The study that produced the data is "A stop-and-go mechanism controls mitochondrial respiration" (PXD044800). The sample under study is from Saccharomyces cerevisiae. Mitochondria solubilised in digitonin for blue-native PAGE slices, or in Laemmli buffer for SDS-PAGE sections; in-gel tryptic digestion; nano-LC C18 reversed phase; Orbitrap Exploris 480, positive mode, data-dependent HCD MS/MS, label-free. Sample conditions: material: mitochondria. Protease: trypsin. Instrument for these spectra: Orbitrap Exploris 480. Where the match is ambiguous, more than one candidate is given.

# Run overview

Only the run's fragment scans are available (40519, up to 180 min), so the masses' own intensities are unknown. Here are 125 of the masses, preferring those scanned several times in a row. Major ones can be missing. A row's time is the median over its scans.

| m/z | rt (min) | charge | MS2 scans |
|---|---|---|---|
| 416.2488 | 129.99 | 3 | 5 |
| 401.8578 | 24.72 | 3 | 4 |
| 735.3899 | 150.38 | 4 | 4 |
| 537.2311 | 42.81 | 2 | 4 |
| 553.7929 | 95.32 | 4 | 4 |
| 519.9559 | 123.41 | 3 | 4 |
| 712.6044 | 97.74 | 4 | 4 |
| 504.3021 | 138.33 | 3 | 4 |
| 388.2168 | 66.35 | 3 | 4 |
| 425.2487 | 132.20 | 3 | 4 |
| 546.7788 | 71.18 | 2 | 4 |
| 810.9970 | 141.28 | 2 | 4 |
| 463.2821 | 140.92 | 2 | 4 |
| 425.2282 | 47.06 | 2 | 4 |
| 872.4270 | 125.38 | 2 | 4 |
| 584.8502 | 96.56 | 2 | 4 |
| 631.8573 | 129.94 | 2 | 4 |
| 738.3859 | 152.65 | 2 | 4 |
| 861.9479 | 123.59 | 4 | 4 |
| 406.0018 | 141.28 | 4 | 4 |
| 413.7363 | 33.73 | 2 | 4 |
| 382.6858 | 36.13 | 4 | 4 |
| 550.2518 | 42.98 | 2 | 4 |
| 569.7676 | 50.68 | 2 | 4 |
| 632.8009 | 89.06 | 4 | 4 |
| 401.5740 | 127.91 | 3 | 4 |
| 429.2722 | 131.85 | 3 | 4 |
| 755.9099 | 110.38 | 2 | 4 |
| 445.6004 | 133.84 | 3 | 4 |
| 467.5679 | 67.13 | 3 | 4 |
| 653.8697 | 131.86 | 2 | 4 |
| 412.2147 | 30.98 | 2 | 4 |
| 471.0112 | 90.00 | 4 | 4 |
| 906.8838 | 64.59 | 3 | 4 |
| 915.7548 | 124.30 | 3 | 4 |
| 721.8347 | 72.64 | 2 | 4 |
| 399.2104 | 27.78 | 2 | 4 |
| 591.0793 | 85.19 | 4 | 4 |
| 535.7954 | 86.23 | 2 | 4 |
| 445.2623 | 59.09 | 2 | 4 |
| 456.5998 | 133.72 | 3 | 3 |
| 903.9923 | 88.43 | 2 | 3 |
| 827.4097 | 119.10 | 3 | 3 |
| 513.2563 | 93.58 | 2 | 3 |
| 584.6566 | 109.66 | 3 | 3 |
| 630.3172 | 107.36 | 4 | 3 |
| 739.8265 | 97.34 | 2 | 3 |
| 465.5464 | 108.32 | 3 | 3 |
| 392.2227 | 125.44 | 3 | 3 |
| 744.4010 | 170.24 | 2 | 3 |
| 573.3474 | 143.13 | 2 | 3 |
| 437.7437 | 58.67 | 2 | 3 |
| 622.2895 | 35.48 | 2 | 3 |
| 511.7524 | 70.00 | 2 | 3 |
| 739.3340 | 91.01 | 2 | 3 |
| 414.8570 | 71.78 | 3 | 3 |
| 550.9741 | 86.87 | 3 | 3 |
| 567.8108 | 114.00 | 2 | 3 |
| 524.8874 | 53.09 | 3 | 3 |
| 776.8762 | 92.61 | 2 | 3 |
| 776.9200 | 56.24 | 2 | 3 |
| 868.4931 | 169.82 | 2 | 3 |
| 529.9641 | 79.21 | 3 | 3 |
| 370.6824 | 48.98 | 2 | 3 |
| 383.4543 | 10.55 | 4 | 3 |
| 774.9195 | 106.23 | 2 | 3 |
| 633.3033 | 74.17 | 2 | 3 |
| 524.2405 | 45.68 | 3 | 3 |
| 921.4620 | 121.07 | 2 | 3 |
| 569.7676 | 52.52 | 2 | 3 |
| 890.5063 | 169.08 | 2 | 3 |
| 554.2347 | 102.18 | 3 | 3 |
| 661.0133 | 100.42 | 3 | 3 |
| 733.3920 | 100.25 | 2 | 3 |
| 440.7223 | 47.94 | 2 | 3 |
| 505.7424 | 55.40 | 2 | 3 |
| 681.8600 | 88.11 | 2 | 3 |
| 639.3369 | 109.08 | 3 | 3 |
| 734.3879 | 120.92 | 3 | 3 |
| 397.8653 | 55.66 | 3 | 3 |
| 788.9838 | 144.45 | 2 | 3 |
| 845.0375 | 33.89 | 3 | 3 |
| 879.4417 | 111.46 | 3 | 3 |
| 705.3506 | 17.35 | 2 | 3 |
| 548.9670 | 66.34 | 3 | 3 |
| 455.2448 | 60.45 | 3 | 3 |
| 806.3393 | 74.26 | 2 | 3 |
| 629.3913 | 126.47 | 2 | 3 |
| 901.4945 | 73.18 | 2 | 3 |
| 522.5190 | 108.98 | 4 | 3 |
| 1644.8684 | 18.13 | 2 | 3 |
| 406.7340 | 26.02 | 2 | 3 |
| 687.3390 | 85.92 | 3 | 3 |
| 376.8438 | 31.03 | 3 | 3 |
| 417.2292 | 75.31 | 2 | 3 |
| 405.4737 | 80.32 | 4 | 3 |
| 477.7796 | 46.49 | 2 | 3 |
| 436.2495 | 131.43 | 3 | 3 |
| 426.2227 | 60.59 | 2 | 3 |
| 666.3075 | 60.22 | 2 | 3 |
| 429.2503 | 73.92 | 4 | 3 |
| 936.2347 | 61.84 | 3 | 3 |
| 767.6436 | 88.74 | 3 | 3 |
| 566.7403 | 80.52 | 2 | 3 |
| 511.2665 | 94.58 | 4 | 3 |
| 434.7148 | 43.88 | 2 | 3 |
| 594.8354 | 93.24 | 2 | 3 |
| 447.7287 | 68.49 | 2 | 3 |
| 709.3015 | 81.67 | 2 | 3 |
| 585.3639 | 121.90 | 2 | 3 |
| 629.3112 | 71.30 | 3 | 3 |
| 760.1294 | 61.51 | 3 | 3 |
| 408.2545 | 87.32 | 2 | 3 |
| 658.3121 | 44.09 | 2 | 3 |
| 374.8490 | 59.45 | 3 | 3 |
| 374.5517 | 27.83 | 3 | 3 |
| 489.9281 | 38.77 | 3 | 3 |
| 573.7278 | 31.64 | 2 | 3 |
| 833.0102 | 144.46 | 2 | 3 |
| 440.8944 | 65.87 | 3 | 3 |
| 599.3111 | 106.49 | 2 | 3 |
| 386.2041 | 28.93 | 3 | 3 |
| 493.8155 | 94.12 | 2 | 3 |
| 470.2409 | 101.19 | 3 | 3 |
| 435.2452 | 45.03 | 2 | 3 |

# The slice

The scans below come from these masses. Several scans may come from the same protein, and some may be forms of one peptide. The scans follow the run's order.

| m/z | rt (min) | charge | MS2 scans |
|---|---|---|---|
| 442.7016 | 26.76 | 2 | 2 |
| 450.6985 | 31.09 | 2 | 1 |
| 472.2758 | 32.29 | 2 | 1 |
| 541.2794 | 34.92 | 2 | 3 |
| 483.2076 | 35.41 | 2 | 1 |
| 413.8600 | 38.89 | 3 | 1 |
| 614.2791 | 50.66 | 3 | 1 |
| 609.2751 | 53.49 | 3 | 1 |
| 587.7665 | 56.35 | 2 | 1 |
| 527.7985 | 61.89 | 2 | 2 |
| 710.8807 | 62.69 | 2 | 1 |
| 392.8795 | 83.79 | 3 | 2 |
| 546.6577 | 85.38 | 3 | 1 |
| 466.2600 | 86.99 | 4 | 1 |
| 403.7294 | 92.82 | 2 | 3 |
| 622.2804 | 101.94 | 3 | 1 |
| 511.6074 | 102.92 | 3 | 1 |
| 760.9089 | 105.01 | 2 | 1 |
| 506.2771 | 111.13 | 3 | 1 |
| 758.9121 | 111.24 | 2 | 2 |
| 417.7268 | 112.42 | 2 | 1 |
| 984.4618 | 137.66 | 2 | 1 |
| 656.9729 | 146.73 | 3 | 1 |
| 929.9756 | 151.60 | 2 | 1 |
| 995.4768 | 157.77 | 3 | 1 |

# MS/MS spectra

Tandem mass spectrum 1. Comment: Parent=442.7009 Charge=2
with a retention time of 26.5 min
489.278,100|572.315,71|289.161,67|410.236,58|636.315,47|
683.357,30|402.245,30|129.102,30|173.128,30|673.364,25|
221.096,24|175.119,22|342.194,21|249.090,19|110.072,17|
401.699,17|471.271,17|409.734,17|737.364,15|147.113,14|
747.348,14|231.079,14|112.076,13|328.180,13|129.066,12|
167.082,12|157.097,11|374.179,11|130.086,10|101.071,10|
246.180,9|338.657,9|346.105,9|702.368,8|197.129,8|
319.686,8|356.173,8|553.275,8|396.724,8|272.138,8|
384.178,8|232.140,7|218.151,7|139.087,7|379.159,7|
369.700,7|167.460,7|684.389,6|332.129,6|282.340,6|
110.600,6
Peptide: M[+15.9949]TM[+15.9949]SLGGR [almost certain]
Peaks accounted for:
- 175.119: y1
- 232.140: y2
- 289.161: y3
- 402.245: y4
- 489.278: y5
- 636.315: y6
- 737.364: y7
- 249.090: b2
- 272.138: y3-NH3
- 471.271: y5-H2O
- 572.315: y6-CH4SO
- 673.364: y7-CH4SO
- 231.079: b2-H2O
- 332.129: b3-CH4SO
- 221.096: a2

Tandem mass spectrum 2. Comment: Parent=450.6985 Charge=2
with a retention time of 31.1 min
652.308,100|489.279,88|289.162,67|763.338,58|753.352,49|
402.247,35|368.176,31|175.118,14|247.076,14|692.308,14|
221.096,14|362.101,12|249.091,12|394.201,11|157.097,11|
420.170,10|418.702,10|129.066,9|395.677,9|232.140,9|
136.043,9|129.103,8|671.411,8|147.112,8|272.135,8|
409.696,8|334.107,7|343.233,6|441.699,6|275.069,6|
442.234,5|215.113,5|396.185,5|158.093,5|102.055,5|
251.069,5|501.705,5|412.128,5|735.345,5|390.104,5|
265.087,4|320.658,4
Compared with scan 1, the neutral mass is about 16.00 Da heavier. Recurring here: that scan's b2, y1, y2, y3, y4 and y5. Moved by the same mass: that scan's y6 to 652.308, y7 to 753.352.
Peptide: M[+15.9949]TM[+31.9898]SLGGR [highly likely]
Peaks accounted for:
- 175.118: y1
- 232.140: y2
- 289.162: y3
- 402.247: y4
- 489.279: y5
- 652.308: y6
- 753.352: y7
- 249.091: b2
- 158.093: y1-NH3
- 215.113: y2-NH3
- 272.135: y3-NH3
- 735.345: y7-H2O
- 368.176: y7-H2O^2+
- 221.096: a2
- 418.702: parent-CH4SO^2+
- 441.699: parent-H2O^2+
- 247.076: TM[+31.9898]-H2O internal
- 251.069: M[+31.9898]S internal
- 265.087: TM[+31.9898] internal

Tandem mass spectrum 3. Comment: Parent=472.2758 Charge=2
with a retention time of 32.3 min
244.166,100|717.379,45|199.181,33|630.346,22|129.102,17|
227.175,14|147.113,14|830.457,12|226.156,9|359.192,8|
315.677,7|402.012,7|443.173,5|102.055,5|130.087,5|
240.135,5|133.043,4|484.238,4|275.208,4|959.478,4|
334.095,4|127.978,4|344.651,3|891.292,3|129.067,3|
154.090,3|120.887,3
Peptide: LLSPEEKK [almost certain]
Peaks accounted for:
- 147.113: y1
- 275.208: y2
- 630.346: y5
- 315.677: y5^2+
- 717.379: y6
- 359.192: y6^2+
- 830.457: y7
- 227.175: b2
- 129.102: y1-H2O
- 130.087: y1-NH3
- 199.181: a2
- 484.238: PEEK internal
- 102.055: Imm-E

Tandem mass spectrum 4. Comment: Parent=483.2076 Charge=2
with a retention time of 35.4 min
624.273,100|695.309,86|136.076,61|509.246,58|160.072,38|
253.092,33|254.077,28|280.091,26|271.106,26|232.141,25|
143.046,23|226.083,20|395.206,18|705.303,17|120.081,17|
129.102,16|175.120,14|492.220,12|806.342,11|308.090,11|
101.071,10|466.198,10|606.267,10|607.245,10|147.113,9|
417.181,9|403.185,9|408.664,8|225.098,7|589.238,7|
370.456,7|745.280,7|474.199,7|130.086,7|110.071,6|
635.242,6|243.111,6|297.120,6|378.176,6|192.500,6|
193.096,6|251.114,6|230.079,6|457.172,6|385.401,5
Peptide: [+27.9949]-NQADNYGR [highly likely]
Peaks accounted for:
- 175.120: y1
- 232.141: y2
- 395.206: y3
- 509.246: y4
- 624.273: y5
- 695.309: y6
- 143.046: b1
- 271.106: b2
- 457.172: b4
- 378.176: y3-NH3
- 492.220: y4-NH3
- 606.267: y5-H2O
- 607.245: y5-NH3
- 806.342: y7-NH3
- 403.185: y7-H2O^2+
- 253.092: b2-H2O
- 254.077: b2-NH3
- 243.111: a2
- 474.199: parent-H2O^2+
- 230.079: DN internal
- 101.071: Imm-Q
- 136.076: Imm-Y

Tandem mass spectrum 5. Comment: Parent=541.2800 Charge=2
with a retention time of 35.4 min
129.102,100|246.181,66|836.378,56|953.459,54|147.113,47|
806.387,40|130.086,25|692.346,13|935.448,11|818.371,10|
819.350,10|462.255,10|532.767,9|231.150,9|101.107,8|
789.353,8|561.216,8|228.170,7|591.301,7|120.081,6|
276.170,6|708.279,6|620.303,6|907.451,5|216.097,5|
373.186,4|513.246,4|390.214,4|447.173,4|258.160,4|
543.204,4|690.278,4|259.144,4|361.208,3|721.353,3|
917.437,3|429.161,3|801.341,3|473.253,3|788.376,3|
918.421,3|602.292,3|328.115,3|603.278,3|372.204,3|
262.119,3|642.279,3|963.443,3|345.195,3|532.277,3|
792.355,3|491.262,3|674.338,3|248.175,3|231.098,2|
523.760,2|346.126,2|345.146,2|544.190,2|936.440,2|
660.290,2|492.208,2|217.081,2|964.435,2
Peptide: KFNTETDVK [almost certain]
Peaks accounted for:
- 147.113: y1
- 246.181: y2
- 361.208: y3
- 462.255: y4
- 591.301: y5
- 692.346: y6
- 806.387: y7
- 953.459: y8
- 276.170: b2
- 390.214: b3
- 491.262: b4
- 620.303: b5
- 721.353: b6
- 836.378: b7
- 935.448: b8
- 129.102: y1-H2O
- 130.086: y1-NH3
- 228.170: y2-H2O
- 674.338: y6-H2O
- 788.376: y7-H2O
- 936.440: y8-NH3
- 258.160: b2-H2O
- 259.144: b2-NH3
- 372.204: b3-H2O
- 373.186: b3-NH3
- 473.253: b4-H2O
- 602.292: b5-H2O
- 603.278: b5-NH3
- 818.371: b7-H2O
- 819.350: b7-NH3
- 917.437: b8-H2O
- 918.421: b8-NH3
- 101.107: a1
- 248.175: a2
- 907.451: a8
- 532.277: parent-H2O^2+
- 532.767: parent-NH3^2+
- 216.097: NT internal
- 217.081: TD internal
- 231.098: TE internal
- 262.119: FN internal
- 328.115: ETD-H2O internal
- 346.126: ETD internal
- 447.173: TETD internal
- 492.208: FNTE internal
- 120.081: Imm-F

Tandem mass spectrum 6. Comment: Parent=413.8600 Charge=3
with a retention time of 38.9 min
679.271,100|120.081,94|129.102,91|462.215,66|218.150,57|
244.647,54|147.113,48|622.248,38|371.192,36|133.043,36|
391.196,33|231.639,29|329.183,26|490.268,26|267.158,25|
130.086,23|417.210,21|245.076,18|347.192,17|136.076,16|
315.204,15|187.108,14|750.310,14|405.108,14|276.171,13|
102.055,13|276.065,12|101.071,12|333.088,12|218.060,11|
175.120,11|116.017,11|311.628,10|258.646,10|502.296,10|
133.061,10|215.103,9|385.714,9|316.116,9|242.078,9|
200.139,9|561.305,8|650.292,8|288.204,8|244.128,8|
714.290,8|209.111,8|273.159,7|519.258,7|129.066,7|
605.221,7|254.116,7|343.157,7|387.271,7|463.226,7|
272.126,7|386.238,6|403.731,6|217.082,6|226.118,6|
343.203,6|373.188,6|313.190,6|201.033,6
Peptide: FKDVAGC[+57.0215]DEAK [almost certain]
Peaks accounted for:
- 147.113: y1
- 218.150: y2
- 347.192: y3
- 462.215: y4
- 622.248: y5
- 311.628: y5^2+
- 679.271: y6
- 750.310: y7
- 276.171: b2
- 391.196: b3
- 490.268: b4
- 561.305: b5
- 129.102: y1-H2O
- 130.086: y1-NH3
- 200.139: y2-H2O
- 329.183: y3-H2O
- 605.221: y5-NH3
- 373.188: b3-H2O
- 101.071: AG-CO internal
- 129.066: AG internal
- 187.108: DV-CO internal
- 215.103: DV internal
- 217.082: DE-CO internal
- 218.060: GC[+57.0215] internal
- 244.128: KD internal
- 245.076: DE internal
- 276.065: C[+57.0215]D internal
- 316.116: DEA internal
- 333.088: GC[+57.0215]D internal
- 405.108: C[+57.0215]DE internal
- 102.055: Imm-E
- 120.081: Imm-F
- 133.043: Imm-C(cam)

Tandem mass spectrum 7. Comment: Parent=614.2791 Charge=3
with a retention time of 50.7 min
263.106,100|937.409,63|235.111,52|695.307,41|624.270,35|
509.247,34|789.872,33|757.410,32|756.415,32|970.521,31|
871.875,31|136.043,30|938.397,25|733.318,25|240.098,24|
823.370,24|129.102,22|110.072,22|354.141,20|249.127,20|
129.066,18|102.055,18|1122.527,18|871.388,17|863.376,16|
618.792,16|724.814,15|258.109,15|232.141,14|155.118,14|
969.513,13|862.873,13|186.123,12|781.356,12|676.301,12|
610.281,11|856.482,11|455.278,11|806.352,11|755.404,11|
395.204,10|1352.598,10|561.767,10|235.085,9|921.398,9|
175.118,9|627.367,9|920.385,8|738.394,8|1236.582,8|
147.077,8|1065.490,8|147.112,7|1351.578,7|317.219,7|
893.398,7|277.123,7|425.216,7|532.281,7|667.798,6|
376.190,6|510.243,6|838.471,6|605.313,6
Against scan 4, this peptide measures about 875.41 Da heavier. Shared peaks include scan 4's y1, y2, y3, y4, y5 and y6.
Peptide: VM[+31.9898]LNDNGKNQADNYGR [highly likely]
Peaks accounted for:
- 175.118: y1
- 232.141: y2
- 395.204: y3
- 509.247: y4
- 624.270: y5
- 695.307: y6
- 823.370: y7
- 937.409: y8
- 1065.490: y9
- 1122.527: y10
- 561.767: y10^2+
- 1236.582: y11
- 618.792: y11^2+
- 1351.578: y12
- 676.301: y12^2+
- 733.318: y13^2+
- 789.872: y14^2+
- 871.388: y15^2+
- 263.106: b2
- 376.190: b3
- 806.352: y7-NH3
- 920.385: y8-NH3
- 610.281: y11-NH3^2+
- 667.798: y12-NH3^2+
- 724.814: y13-NH3^2+
- 781.356: y14-NH3^2+
- 862.873: y15-NH3^2+
- 235.111: a2
- 186.123: GK internal
- 249.127: M[+31.9898]L-CO internal
- 277.123: M[+31.9898]L internal
- 863.376: y15-NH3^2+ iso1

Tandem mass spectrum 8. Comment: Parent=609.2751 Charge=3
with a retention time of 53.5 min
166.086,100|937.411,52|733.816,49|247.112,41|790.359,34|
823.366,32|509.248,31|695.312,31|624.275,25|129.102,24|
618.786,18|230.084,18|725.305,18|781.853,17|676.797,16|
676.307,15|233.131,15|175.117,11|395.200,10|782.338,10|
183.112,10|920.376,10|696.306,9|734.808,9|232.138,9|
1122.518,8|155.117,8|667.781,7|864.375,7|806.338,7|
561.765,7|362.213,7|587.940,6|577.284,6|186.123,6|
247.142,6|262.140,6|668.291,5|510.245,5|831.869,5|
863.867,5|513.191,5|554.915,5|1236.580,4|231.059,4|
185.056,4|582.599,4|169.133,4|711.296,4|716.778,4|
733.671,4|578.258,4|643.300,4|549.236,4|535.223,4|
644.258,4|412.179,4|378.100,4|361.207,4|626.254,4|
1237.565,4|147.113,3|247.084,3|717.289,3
Against scan 7, this peptide measures about 15.01 Da lighter. The peaks in common include scan 7's y6, y7, y8, y10, y10^2+, y11, y11^2+ and y12^2+. Moved by the same mass, divided by the ion's charge: that scan's y15^2+ to 863.867.
Peptide: VM[+15.9949]LN[+0.9840]DNGKNQADNYGR [more likely than not]; else VM[+15.9949]LNDN[+0.9840]GKNQADNYGR [less likely]
Fragments explained for the first candidate:
- 175.117: y1
- 232.138: y2
- 395.200: y3
- 509.248: y4
- 624.275: y5
- 695.312: y6
- 823.366: y7
- 937.411: y8
- 1122.518: y10
- 561.765: y10^2+
- 1236.580: y11
- 618.786: y11^2+
- 676.307: y12^2+
- 733.816: y13^2+
- 790.359: y14^2+
- 863.867: y15^2+
- 247.112: b2
- 806.338: y7-NH3
- 920.376: y8-NH3
- 667.781: y12-NH3^2+
- 725.305: y13-NH3^2+
- 781.853: y14-NH3^2+
- 183.112: b2-CH4SO
- 587.940: parent-CH4SO^3+
- 186.123: GK internal
- 231.059: N[+0.9840]D internal
- 864.375: y15^2+ iso1

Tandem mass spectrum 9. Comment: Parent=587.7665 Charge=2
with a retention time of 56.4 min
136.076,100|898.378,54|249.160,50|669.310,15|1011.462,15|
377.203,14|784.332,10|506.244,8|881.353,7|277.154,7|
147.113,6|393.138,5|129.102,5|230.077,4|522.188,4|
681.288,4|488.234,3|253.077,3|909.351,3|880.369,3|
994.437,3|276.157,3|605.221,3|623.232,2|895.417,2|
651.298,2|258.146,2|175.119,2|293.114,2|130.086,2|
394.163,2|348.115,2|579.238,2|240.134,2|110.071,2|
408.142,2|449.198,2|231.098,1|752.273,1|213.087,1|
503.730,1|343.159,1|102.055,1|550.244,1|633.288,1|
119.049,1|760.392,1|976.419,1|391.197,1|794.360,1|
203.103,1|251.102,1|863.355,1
Peptide: YLNDYETEK [almost certain]
Peaks accounted for:
- 147.113: y1
- 276.157: y2
- 377.203: y3
- 506.244: y4
- 669.310: y5
- 784.332: y6
- 898.378: y7
- 1011.462: y8
- 277.154: b2
- 391.197: b3
- 129.102: y1-H2O
- 130.086: y1-NH3
- 258.146: y2-H2O
- 488.234: y4-H2O
- 651.298: y5-H2O
- 880.369: y7-H2O
- 994.437: y8-NH3
- 249.160: a2
- 203.103: ET-CO internal
- 213.087: ET-H2O internal
- 230.077: ND internal
- 231.098: ET internal
- 293.114: YE internal
- 343.159: LND internal
- 393.138: NDY internal
- 394.163: YET internal
- 408.142: DYE internal
- 102.055: Imm-E
- 136.076: Imm-Y

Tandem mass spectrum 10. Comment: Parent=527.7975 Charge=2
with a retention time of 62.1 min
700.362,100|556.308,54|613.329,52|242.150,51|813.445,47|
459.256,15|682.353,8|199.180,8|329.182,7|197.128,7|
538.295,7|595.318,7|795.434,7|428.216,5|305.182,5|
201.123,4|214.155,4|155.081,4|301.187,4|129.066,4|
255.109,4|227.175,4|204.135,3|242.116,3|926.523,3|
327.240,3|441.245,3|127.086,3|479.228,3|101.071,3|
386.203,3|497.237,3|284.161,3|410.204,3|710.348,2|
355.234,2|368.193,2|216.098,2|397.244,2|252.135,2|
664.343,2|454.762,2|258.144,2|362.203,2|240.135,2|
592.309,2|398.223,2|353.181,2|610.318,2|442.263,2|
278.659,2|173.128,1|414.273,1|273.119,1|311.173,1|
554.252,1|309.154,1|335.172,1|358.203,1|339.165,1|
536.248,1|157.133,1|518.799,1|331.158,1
Peptide: GAILSGPPGTGK [almost certain]
Peaks accounted for:
- 204.135: y2
- 305.182: y3
- 362.203: y4
- 459.256: y5
- 556.308: y6
- 278.659: y6^2+
- 613.329: y7
- 700.362: y8
- 813.445: y9
- 926.523: y10
- 129.066: b2
- 242.150: b3
- 355.234: b4
- 442.263: b5
- 441.245: y5-H2O
- 538.295: y6-H2O
- 595.318: y7-H2O
- 682.353: y8-H2O
- 795.434: y9-H2O
- 398.223: y9-H2O^2+
- 454.762: y10-H2O^2+
- 101.071: a2
- 214.155: a3
- 327.240: a4
- 414.273: a5
- 127.086: GP-CO internal
- 155.081: GP internal
- 173.128: LS-CO internal
- 199.180: IL-CO internal
- 201.123: LS internal
- 216.098: GTG internal
- 227.175: IL internal
- 240.135: LSG-H2O internal
- 252.135: GPP internal
- 258.144: LSG internal
- 309.154: GPPG internal
- 339.165: SGPP internal
- 353.181: PPGT internal
- 410.204: PPGTG internal

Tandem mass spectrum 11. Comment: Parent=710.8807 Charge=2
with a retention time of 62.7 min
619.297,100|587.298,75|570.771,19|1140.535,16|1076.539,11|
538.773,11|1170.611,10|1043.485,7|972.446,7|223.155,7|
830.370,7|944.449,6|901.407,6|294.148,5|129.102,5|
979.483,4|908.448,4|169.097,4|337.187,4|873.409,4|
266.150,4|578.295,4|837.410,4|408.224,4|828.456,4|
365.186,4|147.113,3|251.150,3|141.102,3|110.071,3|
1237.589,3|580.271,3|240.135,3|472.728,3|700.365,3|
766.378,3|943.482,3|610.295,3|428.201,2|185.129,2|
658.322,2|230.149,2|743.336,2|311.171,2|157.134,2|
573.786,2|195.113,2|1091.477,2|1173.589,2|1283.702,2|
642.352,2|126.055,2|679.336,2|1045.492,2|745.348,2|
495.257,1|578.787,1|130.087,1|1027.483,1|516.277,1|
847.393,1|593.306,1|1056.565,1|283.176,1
Peptide: HINIDKPELEGR [highly likely]
Peaks accounted for:
- 700.365: y6
- 828.456: y7
- 943.482: y8
- 1056.565: y9
- 1170.611: y10
- 1283.702: y11
- 642.352: y11^2+
- 251.150: b2
- 593.306: b5
- 223.155: a2
- 110.071: Imm-H

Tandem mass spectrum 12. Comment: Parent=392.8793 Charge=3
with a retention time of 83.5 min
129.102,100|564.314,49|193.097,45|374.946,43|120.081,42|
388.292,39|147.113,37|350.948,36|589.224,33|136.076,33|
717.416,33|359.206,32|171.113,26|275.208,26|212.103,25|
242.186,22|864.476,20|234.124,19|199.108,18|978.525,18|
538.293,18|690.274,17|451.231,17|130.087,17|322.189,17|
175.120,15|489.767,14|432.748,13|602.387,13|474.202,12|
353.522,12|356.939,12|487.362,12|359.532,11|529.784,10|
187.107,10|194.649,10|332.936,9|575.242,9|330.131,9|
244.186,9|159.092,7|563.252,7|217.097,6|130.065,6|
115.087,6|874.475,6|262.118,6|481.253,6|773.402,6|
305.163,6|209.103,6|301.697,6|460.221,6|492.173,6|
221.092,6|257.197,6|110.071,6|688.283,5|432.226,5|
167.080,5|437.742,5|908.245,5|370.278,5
Peptide: FNTET[-18.0106]DVKIK [about even]; else FNT[-18.0106]ETDVKIK [less likely]; else FNTE[-18.0106]TDVKIK [less likely]
Fragments explained for the first candidate:
- 147.113: y1
- 388.292: y3
- 194.649: y3^2+
- 487.362: y4
- 244.186: y4^2+
- 602.387: y5
- 301.697: y5^2+
- 262.118: b2
- 575.242: b5
- 690.274: b6
- 129.102: y1-H2O
- 130.087: y1-NH3
- 242.186: y2-H2O
- 370.278: y3-H2O
- 474.202: b4-H2O
- 234.124: a2
- 120.081: Imm-F

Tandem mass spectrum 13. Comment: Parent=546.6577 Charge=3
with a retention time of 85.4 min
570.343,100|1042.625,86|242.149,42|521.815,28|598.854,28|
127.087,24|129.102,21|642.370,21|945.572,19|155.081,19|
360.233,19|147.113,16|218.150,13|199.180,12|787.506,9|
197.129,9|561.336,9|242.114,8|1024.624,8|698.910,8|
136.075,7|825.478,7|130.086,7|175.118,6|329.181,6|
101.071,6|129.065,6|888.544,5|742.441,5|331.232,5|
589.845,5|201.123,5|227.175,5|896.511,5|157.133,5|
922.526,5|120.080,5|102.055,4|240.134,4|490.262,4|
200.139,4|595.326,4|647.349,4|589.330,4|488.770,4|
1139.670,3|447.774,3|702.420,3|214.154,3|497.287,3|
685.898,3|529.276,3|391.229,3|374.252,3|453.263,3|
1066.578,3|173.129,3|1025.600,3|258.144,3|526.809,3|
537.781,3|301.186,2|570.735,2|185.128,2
Against scan 10, the neutral mass is about 583.37 Da heavier. The peaks in common include that scan's b2 and b3. Shifted by that mass: that scan's y2 to 787.506 (y7 here), y3 to 888.544 (y8 here), y4 to 945.572 (y9 here), y5 to 1042.625 (y10 here), y6 to 1139.670 (y11 here).
Peptide: GAILSGPPGTGK[+57.0215]TLLAK [more likely than not]
Peaks accounted for:
- 147.113: y1
- 218.150: y2
- 331.232: y3
- 787.506: y7
- 888.544: y8
- 945.572: y9
- 1042.625: y10
- 521.815: y10^2+
- 1139.670: y11
- 570.343: y11^2+
- 598.854: y12^2+
- 642.370: y13^2+
- 698.910: y14^2+
- 129.065: b2
- 242.149: b3
- 129.102: y1-H2O
- 130.086: y1-NH3
- 200.139: y2-H2O
- 201.123: y2-NH3
- 1024.624: y10-H2O
- 1025.600: y10-NH3
- 561.336: y11-H2O^2+
- 589.845: y12-H2O^2+
- 101.071: a2
- 214.154: a3
- 127.087: GP-CO internal
- 155.081: GP internal
- 157.133: AI-CO internal
- 185.128: AI internal
- 199.180: IL-CO internal
- 227.175: IL internal
- 240.134: LSG-H2O internal
- 242.114: SGP internal
- 258.144: LSG internal

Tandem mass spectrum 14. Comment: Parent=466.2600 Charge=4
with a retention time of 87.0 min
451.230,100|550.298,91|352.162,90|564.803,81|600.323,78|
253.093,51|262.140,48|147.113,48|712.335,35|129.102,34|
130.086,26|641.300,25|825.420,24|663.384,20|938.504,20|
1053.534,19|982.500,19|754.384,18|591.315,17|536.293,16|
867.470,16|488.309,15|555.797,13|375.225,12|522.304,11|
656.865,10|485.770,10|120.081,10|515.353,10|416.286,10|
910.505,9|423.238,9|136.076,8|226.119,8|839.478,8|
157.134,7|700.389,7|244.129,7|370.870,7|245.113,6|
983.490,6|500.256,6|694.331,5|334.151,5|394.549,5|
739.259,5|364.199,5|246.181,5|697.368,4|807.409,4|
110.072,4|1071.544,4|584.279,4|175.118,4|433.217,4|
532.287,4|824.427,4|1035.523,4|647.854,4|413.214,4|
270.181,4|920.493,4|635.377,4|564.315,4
Peptide: DHVVVLAGTNRPDILDK [almost certain]
Peaks accounted for:
- 147.113: y1
- 262.140: y2
- 375.225: y3
- 488.309: y4
- 700.389: y6
- 485.770: y8^2+
- 536.293: y9^2+
- 564.803: y10^2+
- 600.323: y11^2+
- 656.865: y12^2+
- 253.093: b2
- 352.162: b3
- 451.230: b4
- 226.119: b4^2+
- 550.298: b5
- 663.384: b6
- 129.102: y1-H2O
- 130.086: y1-NH3
- 244.129: y2-H2O
- 245.113: y2-NH3
- 555.797: y10-H2O^2+
- 591.315: y11-H2O^2+
- 647.854: y12-H2O^2+
- 334.151: b3-H2O
- 433.217: b4-H2O
- 532.287: b5-H2O
- 423.238: a4
- 522.304: a5
- 110.072: Imm-H

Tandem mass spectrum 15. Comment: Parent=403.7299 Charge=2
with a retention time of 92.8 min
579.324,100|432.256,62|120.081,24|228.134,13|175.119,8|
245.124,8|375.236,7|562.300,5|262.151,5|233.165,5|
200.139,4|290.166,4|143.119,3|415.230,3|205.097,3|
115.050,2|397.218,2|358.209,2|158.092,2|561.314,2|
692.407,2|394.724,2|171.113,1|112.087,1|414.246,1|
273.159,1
Peptide: GGIFGLSR [almost certain]
Peaks accounted for:
- 175.119: y1
- 262.151: y2
- 375.236: y3
- 432.256: y4
- 579.324: y5
- 290.166: y5^2+
- 692.407: y6
- 115.050: b2
- 228.134: b3
- 158.092: y1-NH3
- 245.124: y2-NH3
- 358.209: y3-NH3
- 414.246: y4-H2O
- 415.230: y4-NH3
- 561.314: y5-H2O
- 562.300: y5-NH3
- 200.139: a3
- 394.724: parent-H2O^2+
- 143.119: GI-CO internal
- 171.113: GI internal
- 205.097: FG internal
- 112.087: Imm-R-NH3
- 120.081: Imm-F

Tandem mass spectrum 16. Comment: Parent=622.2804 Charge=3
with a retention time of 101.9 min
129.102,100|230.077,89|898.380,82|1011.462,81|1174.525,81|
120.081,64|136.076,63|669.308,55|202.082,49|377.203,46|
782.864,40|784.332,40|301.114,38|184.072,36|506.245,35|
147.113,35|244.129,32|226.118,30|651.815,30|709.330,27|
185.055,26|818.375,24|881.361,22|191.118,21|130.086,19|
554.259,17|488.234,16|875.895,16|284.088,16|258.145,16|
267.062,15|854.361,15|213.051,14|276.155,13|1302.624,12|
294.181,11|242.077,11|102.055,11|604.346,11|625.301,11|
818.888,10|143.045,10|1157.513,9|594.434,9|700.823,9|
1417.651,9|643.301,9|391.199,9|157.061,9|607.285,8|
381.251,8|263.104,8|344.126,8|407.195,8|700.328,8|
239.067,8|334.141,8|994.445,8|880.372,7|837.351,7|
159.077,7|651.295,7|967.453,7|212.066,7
Against scan 9, this peptide measures about 690.30 Da heavier. The peaks in common include that scan's y1, y2, y3, y4, y5, y6, y7 and y8. Moved by the same mass: that scan's b2 to 967.453 (b8 here).
Peptide: NDAFDKYLNDYETEK [almost certain]
Peaks accounted for:
- 147.113: y1
- 276.155: y2
- 377.203: y3
- 506.245: y4
- 669.308: y5
- 784.332: y6
- 898.380: y7
- 1011.462: y8
- 1174.525: y9
- 1302.624: y10
- 651.815: y10^2+
- 1417.651: y11
- 709.330: y11^2+
- 782.864: y12^2+
- 818.375: y13^2+
- 875.895: y14^2+
- 230.077: b2
- 301.114: b3
- 854.361: b7
- 967.453: b8
- 129.102: y1-H2O
- 130.086: y1-NH3
- 258.145: y2-H2O
- 488.234: y4-H2O
- 651.295: y5-H2O
- 880.372: y7-H2O
- 881.361: y7-NH3
- 994.445: y8-NH3
- 643.301: y10-NH3^2+
- 700.328: y11-H2O^2+
- 212.066: b2-H2O
- 213.051: b2-NH3
- 284.088: b3-NH3
- 202.082: a2
- 244.129: DK internal
- 263.104: FD internal
- 334.141: DAF internal
- 391.199: FDK internal
- 407.195: DKY internal
- 554.259: FDKY internal
- 102.055: Imm-E
- 120.081: Imm-F
- 136.076: Imm-Y

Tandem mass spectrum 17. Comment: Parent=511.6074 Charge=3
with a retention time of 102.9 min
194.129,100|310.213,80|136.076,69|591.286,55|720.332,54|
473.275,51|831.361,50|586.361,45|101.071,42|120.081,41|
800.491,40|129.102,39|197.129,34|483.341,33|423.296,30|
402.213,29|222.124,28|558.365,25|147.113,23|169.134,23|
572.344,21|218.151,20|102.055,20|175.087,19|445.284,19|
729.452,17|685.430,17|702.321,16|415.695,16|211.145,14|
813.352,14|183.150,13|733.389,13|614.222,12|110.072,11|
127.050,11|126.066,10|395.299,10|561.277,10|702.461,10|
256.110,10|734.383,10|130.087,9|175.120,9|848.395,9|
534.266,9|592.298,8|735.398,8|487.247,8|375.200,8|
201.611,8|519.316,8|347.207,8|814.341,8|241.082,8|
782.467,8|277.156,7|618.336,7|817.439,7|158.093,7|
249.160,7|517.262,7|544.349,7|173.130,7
Peptide: IPVLYVQEGNW[+15.9949]AK [more likely than not]
Peaks accounted for:
- 147.113: y1
- 218.151: y2
- 534.266: y4
- 591.286: y5
- 720.332: y6
- 848.395: y7
- 211.145: b2
- 310.213: b3
- 423.296: b4
- 586.361: b5
- 685.430: b6
- 129.102: y1-H2O
- 130.087: y1-NH3
- 402.213: y3-H2O
- 702.321: y6-H2O
- 831.361: y7-NH3
- 415.695: y7-H2O^2+
- 183.150: a2
- 395.299: a4
- 558.365: a5
- 473.275: PVLY internal
- 572.344: PVLYV internal
- 101.071: Imm-Q
- 102.055: Imm-E
- 136.076: Imm-Y

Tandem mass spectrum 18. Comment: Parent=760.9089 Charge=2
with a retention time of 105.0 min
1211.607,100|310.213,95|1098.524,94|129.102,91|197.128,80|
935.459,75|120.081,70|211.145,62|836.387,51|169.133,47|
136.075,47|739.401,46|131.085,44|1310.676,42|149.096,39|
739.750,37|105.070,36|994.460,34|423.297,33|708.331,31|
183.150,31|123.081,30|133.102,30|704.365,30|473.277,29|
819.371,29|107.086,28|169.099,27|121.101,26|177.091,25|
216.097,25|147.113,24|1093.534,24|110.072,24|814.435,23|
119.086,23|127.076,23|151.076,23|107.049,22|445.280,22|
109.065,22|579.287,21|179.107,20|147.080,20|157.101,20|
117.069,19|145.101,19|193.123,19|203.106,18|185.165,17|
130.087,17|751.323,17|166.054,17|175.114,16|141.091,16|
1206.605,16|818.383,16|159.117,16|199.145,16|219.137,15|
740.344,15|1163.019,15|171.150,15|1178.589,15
Peptide: IPVLYVQEGNW[+3.9949]AK [highly likely]
Peaks accounted for:
- 147.113: y1
- 579.287: y5
- 708.331: y6
- 836.387: y7
- 935.459: y8
- 1098.524: y9
- 1211.607: y10
- 1310.676: y11
- 704.365: y12^2+
- 211.145: b2
- 310.213: b3
- 423.297: b4
- 129.102: y1-H2O
- 130.087: y1-NH3
- 818.383: y7-H2O
- 819.371: y7-NH3
- 183.150: a2
- 473.277: PVLY internal
- 136.075: Imm-Y

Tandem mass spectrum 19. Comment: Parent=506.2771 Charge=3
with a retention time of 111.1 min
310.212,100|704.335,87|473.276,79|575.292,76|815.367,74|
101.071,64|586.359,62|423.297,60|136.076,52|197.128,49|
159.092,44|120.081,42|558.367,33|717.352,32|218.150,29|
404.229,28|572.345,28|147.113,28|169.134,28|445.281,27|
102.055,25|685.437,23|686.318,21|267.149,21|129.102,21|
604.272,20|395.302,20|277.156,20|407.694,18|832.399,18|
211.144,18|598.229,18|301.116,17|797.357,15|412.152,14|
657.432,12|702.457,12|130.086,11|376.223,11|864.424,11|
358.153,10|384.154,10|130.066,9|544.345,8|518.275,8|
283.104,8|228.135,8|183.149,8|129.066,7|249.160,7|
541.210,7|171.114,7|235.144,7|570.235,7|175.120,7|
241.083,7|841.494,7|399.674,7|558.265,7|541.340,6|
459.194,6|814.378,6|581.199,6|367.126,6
Against scan 18, the neutral mass is about 3.99 Da lighter. The peaks in common include scan 18's b2, b3, b4 and y1. Moved by the same mass: scan 18's y5 to 575.292, y6 to 704.335, y7 to 832.399.
Peptide: IPVLYVQEGNWAK [almost certain]
Peaks accounted for:
- 147.113: y1
- 218.150: y2
- 404.229: y3
- 518.275: y4
- 575.292: y5
- 704.335: y6
- 832.399: y7
- 211.144: b2
- 310.212: b3
- 423.297: b4
- 586.359: b5
- 129.102: y1-H2O
- 130.086: y1-NH3
- 558.265: y5-NH3
- 814.378: y7-H2O
- 815.367: y7-NH3
- 407.694: y7-H2O^2+
- 183.149: a2
- 395.302: a4
- 558.367: a5
- 169.134: PV-CO internal
- 197.128: PV internal
- 228.135: VQ internal
- 249.160: LY-CO internal
- 277.156: LY internal
- 283.104: EGN-H2O internal
- 301.116: EGN internal
- 358.153: GNW internal
- 376.223: VLY internal
- 473.276: PVLY internal
- 572.345: PVLYV internal
- 101.071: Imm-Q
- 102.055: Imm-E
- 136.076: Imm-Y
- 159.092: Imm-W

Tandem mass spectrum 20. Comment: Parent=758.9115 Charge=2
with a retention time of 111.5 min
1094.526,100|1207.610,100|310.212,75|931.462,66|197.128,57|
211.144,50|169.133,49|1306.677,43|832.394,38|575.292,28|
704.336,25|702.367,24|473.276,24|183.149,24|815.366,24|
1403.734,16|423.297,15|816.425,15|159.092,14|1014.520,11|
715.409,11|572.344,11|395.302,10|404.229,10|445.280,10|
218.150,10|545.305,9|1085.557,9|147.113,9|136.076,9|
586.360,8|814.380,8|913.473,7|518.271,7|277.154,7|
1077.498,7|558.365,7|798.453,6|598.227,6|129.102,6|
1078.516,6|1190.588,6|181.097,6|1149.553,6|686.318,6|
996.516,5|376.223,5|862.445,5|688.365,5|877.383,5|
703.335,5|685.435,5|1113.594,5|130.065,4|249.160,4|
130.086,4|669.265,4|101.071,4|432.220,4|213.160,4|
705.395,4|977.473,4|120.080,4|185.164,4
Same neutral mass as scan 19, at another charge and at about the same time. The peaks in common include that scan's b5, y1, y2, y3, y4, y5, y6 and y7.
Peptide: IPVLYVQEGNWAK [almost certain]
Peaks accounted for:
- 147.113: y1
- 218.150: y2
- 404.229: y3
- 518.271: y4
- 575.292: y5
- 704.336: y6
- 832.394: y7
- 931.462: y8
- 1094.526: y9
- 1207.610: y10
- 1306.677: y11
- 1403.734: y12
- 702.367: y12^2+
- 211.144: b2
- 310.212: b3
- 423.297: b4
- 586.360: b5
- 1113.594: b10
- 129.102: y1-H2O
- 130.086: y1-NH3
- 814.380: y7-H2O
- 815.366: y7-NH3
- 1077.498: y9-NH3
- 1190.588: y10-NH3
- 183.149: a2
- 395.302: a4
- 558.365: a5
- 169.133: PV-CO internal
- 185.164: VL-CO internal
- 197.128: PV internal
- 213.160: VL internal
- 249.160: LY-CO internal
- 277.154: LY internal
- 376.223: VLY internal
- 473.276: PVLY internal
- 572.344: PVLYV internal
- 101.071: Imm-Q
- 136.076: Imm-Y
- 159.092: Imm-W

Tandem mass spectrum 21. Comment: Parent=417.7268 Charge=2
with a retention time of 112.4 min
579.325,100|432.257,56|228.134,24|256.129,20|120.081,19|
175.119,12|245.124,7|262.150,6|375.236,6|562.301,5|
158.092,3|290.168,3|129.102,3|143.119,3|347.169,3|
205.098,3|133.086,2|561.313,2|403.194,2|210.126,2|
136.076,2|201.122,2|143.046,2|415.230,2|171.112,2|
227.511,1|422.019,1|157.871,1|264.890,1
Relative to scan 15, this peptide measures about 27.99 Da heavier. Shared peaks include that scan's y1, y2, y3, y4, y5 and y5^2+. Shifted by that mass: scan 15's b2 to 143.046, b3 to 256.129.
Peptide: [+27.9949]-GGIFGLSR [highly likely]
Peaks accounted for:
- 175.119: y1
- 262.150: y2
- 375.236: y3
- 432.257: y4
- 579.325: y5
- 290.168: y5^2+
- 143.046: b2
- 256.129: b3
- 403.194: b4
- 158.092: y1-NH3
- 245.124: y2-NH3
- 415.230: y4-NH3
- 561.313: y5-H2O
- 562.301: y5-NH3
- 228.134: a3
- 143.119: GI-CO internal
- 171.112: GI internal
- 201.122: LS internal
- 205.098: FG internal
- 120.081: Imm-F

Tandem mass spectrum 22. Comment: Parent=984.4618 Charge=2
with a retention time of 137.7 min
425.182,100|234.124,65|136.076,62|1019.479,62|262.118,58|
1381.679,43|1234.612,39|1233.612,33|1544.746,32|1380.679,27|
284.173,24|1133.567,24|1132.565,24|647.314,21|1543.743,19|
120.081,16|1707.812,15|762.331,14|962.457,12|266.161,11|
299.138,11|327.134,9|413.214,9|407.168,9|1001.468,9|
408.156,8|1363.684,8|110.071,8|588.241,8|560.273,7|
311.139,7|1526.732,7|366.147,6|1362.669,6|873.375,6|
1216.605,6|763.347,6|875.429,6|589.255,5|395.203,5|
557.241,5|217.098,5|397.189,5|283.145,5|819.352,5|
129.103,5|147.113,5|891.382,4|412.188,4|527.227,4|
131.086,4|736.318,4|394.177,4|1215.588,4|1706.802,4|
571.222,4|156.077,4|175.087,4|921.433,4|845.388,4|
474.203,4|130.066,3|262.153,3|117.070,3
Peptide: NFYYFTIGSIDSFEHK [almost certain]
Peaks accounted for:
- 147.113: y1
- 284.173: y2
- 413.214: y3
- 647.314: y5
- 875.429: y7
- 962.457: y8
- 1019.479: y9
- 1132.565: y10
- 1233.612: y11
- 1380.679: y12
- 1543.743: y13
- 1706.802: y14
- 262.118: b2
- 425.182: b3
- 588.241: b4
- 129.103: y1-H2O
- 266.161: y2-H2O
- 395.203: y3-H2O
- 1001.468: y9-H2O
- 1362.669: y12-H2O
- 845.388: y14-NH3^2+
- 407.168: b3-H2O
- 408.156: b3-NH3
- 571.222: b4-NH3
- 234.124: a2
- 397.189: a3
- 283.145: FY-CO internal
- 299.138: YY-CO internal
- 311.139: FY internal
- 327.134: YY internal
- 394.177: YFT-H2O internal
- 412.188: YFT internal
- 474.203: FYY internal
- 110.071: Imm-H
- 120.081: Imm-F
- 136.076: Imm-Y
- 1133.567: y10 iso1
- 1234.612: y11 iso1
- 1381.679: y12 iso1
- 1544.746: y13 iso1

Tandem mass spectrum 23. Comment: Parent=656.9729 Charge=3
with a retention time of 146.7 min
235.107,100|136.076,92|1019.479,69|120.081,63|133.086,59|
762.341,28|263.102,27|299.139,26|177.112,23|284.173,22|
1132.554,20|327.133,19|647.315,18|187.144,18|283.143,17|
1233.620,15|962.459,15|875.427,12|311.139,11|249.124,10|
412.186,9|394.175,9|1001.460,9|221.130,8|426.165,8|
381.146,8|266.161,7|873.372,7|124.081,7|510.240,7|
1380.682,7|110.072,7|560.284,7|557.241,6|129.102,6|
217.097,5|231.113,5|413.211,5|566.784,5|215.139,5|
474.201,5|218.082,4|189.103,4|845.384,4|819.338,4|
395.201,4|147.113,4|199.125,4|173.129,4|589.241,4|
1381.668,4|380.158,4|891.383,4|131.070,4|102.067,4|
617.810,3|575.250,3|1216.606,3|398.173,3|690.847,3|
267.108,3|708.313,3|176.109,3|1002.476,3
Against scan 22, the neutral mass is about 0.99 Da heavier. Shared peaks include that scan's y3, y5, y7, y8, y9, y10, y11 and y12. Shifted by that mass: that scan's b2 to 263.102, b3 to 426.165.
Peptide: N[+0.9840]FYYFTIGSIDSFEHK [almost certain]
Peaks accounted for:
- 147.113: y1
- 284.173: y2
- 413.211: y3
- 560.284: y4
- 647.315: y5
- 762.341: y6
- 875.427: y7
- 962.459: y8
- 1019.479: y9
- 510.240: y9^2+
- 1132.554: y10
- 566.784: y10^2+
- 1233.620: y11
- 1380.682: y12
- 690.847: y12^2+
- 263.102: b2
- 426.165: b3
- 129.102: y1-H2O
- 266.161: y2-H2O
- 395.201: y3-H2O
- 1001.460: y9-H2O
- 845.384: y14-NH3^2+
- 819.338: b6-H2O
- 235.107: a2
- 398.173: a3
- 187.144: TI-CO internal
- 215.139: TI internal
- 221.130: FT-CO internal
- 231.113: FT-H2O internal
- 249.124: FT internal
- 267.108: EH internal
- 283.143: FY-CO internal
- 299.139: YY-CO internal
- 311.139: FY internal
- 327.133: YY internal
- 394.175: YFT-H2O internal
- 412.186: YFT internal
- 474.201: FYY internal
- 575.250: YYFT internal
- 110.072: Imm-H
- 120.081: Imm-F
- 136.076: Imm-Y

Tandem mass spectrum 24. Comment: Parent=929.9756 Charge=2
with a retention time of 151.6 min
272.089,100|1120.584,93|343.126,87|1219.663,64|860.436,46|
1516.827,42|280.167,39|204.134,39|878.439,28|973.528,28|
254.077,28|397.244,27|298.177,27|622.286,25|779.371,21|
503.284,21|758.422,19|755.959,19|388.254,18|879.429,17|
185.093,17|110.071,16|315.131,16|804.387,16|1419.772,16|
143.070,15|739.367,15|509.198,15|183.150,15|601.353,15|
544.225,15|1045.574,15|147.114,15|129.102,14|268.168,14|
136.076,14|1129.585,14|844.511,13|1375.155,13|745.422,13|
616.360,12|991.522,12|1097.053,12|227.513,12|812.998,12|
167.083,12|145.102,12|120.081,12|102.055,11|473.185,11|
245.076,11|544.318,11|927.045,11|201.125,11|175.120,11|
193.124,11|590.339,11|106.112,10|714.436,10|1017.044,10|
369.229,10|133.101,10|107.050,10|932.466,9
Peptide: [+27.9949]-ENAPSIVFIDEIDAIGK [highly likely]
Peaks accounted for:
- 147.114: y1
- 204.134: y2
- 388.254: y4
- 503.284: y5
- 616.360: y6
- 745.422: y7
- 860.436: y8
- 973.528: y9
- 1120.584: y10
- 1219.663: y11
- 1419.772: y13
- 1516.827: y14
- 272.089: b2
- 343.126: b3
- 739.367: b7
- 129.102: y1-H2O
- 254.077: b2-H2O
- 509.198: b5-H2O
- 622.286: b6-H2O
- 315.131: a3
- 167.083: PS-H2O internal
- 185.093: PS internal
- 201.125: SI internal
- 245.076: DE internal
- 280.167: PSI-H2O internal
- 298.177: PSI internal
- 397.244: PSIV internal
- 544.318: PSIVF internal
- 102.055: Imm-E
- 120.081: Imm-F

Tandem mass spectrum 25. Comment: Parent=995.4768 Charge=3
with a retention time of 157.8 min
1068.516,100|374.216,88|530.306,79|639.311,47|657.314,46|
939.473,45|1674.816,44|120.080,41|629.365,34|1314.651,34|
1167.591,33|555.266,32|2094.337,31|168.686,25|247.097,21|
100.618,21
Peptide: ATAGEAGVPFYFVSGSEFVEM[+31.9898]FVGVGAAR [about even]
Peaks accounted for:
- 374.216: y4
- 530.306: y6
- 939.473: y9
- 1068.516: y10
- 1167.591: y11
- 1314.651: y12
- 657.314: b8
- 639.311: b8-H2O
- 120.080: Imm-F

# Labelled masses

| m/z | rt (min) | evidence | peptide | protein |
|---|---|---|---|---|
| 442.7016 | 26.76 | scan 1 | M[+15.9949]TM[+15.9949]SLGGR | YTA12 |
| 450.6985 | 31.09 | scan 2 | M[+15.9949]TM[+31.9898]SLGGR | YTA12 |
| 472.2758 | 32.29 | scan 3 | LLSPEEKK | YTA12 |
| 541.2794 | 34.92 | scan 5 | KFNTETDVK | YTA12 |
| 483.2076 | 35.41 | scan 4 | [+27.9949]-NQADNYGR | YTA12 |
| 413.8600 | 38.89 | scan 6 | FKDVAGC[+57.0215]DEAK | YTA12 |
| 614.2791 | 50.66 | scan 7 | VM[+31.9898]LNDNGKNQADNYGR | YTA12 |
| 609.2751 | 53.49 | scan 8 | VM[+15.9949]LN[+0.9840]DNGKNQADNYGR (site uncertain) | YTA12 |
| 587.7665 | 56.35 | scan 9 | YLNDYETEK | YTA12 |
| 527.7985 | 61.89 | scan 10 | GAILSGPPGTGK | YTA12 (or a close relative) |
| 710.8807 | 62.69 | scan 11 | HINIDKPELEGR | YTA12 |
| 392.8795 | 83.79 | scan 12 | FNTET[-18.0106]DVKIK (site uncertain) | YTA12 |
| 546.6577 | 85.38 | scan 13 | GAILSGPPGTGK[+57.0215]TLLAK (uncertain) | YTA12 (or a close relative), if the peptide is right |
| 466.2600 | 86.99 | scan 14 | DHVVVLAGTNRPDILDK | YTA12 |
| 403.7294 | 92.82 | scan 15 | GGIFGLSR | YTA12 |
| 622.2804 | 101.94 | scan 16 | NDAFDKYLNDYETEK | YTA12 |
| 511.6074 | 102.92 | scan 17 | IPVLYVQEGNW[+15.9949]AK (uncertain) | YTA12, if the peptide is right |
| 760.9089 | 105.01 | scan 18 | IPVLYVQEGNW[+3.9949]AK | YTA12 |
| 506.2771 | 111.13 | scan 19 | IPVLYVQEGNWAK | YTA12 |
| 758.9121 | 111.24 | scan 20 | IPVLYVQEGNWAK | YTA12 |
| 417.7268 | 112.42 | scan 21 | [+27.9949]-GGIFGLSR | YTA12 |
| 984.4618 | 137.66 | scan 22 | NFYYFTIGSIDSFEHK | YTA12 |
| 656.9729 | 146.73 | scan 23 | N[+0.9840]FYYFTIGSIDSFEHK | YTA12 |
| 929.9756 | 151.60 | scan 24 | [+27.9949]-ENAPSIVFIDEIDAIGK | YTA12 |
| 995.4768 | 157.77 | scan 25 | ATAGEAGVPFYFVSGSEFVEM[+31.9898]FVGVGAAR (only a guess) | YTA12, if the peptide is right |

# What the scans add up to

- Scans 1, 2, 3, 4, 5, 6, 7, 8, 9, 10, 11, 12, 14, 15, 16, 18, 19, 20, 21, 22, 23 and 24: 16 peptides of Mitochondrial inner membrane m-AAA protease component YTA12 (YTA12, P40341). These scans cover residues 234-265, 281-293, 324-331, 336-357, 383-394, 438-454, 486-502, 513-524, 601-608, 665-672 and 792-806 of its 825 residues. 1 of the peptides could also come from a close relative. Scans 13, 17 and 25 may belong here too.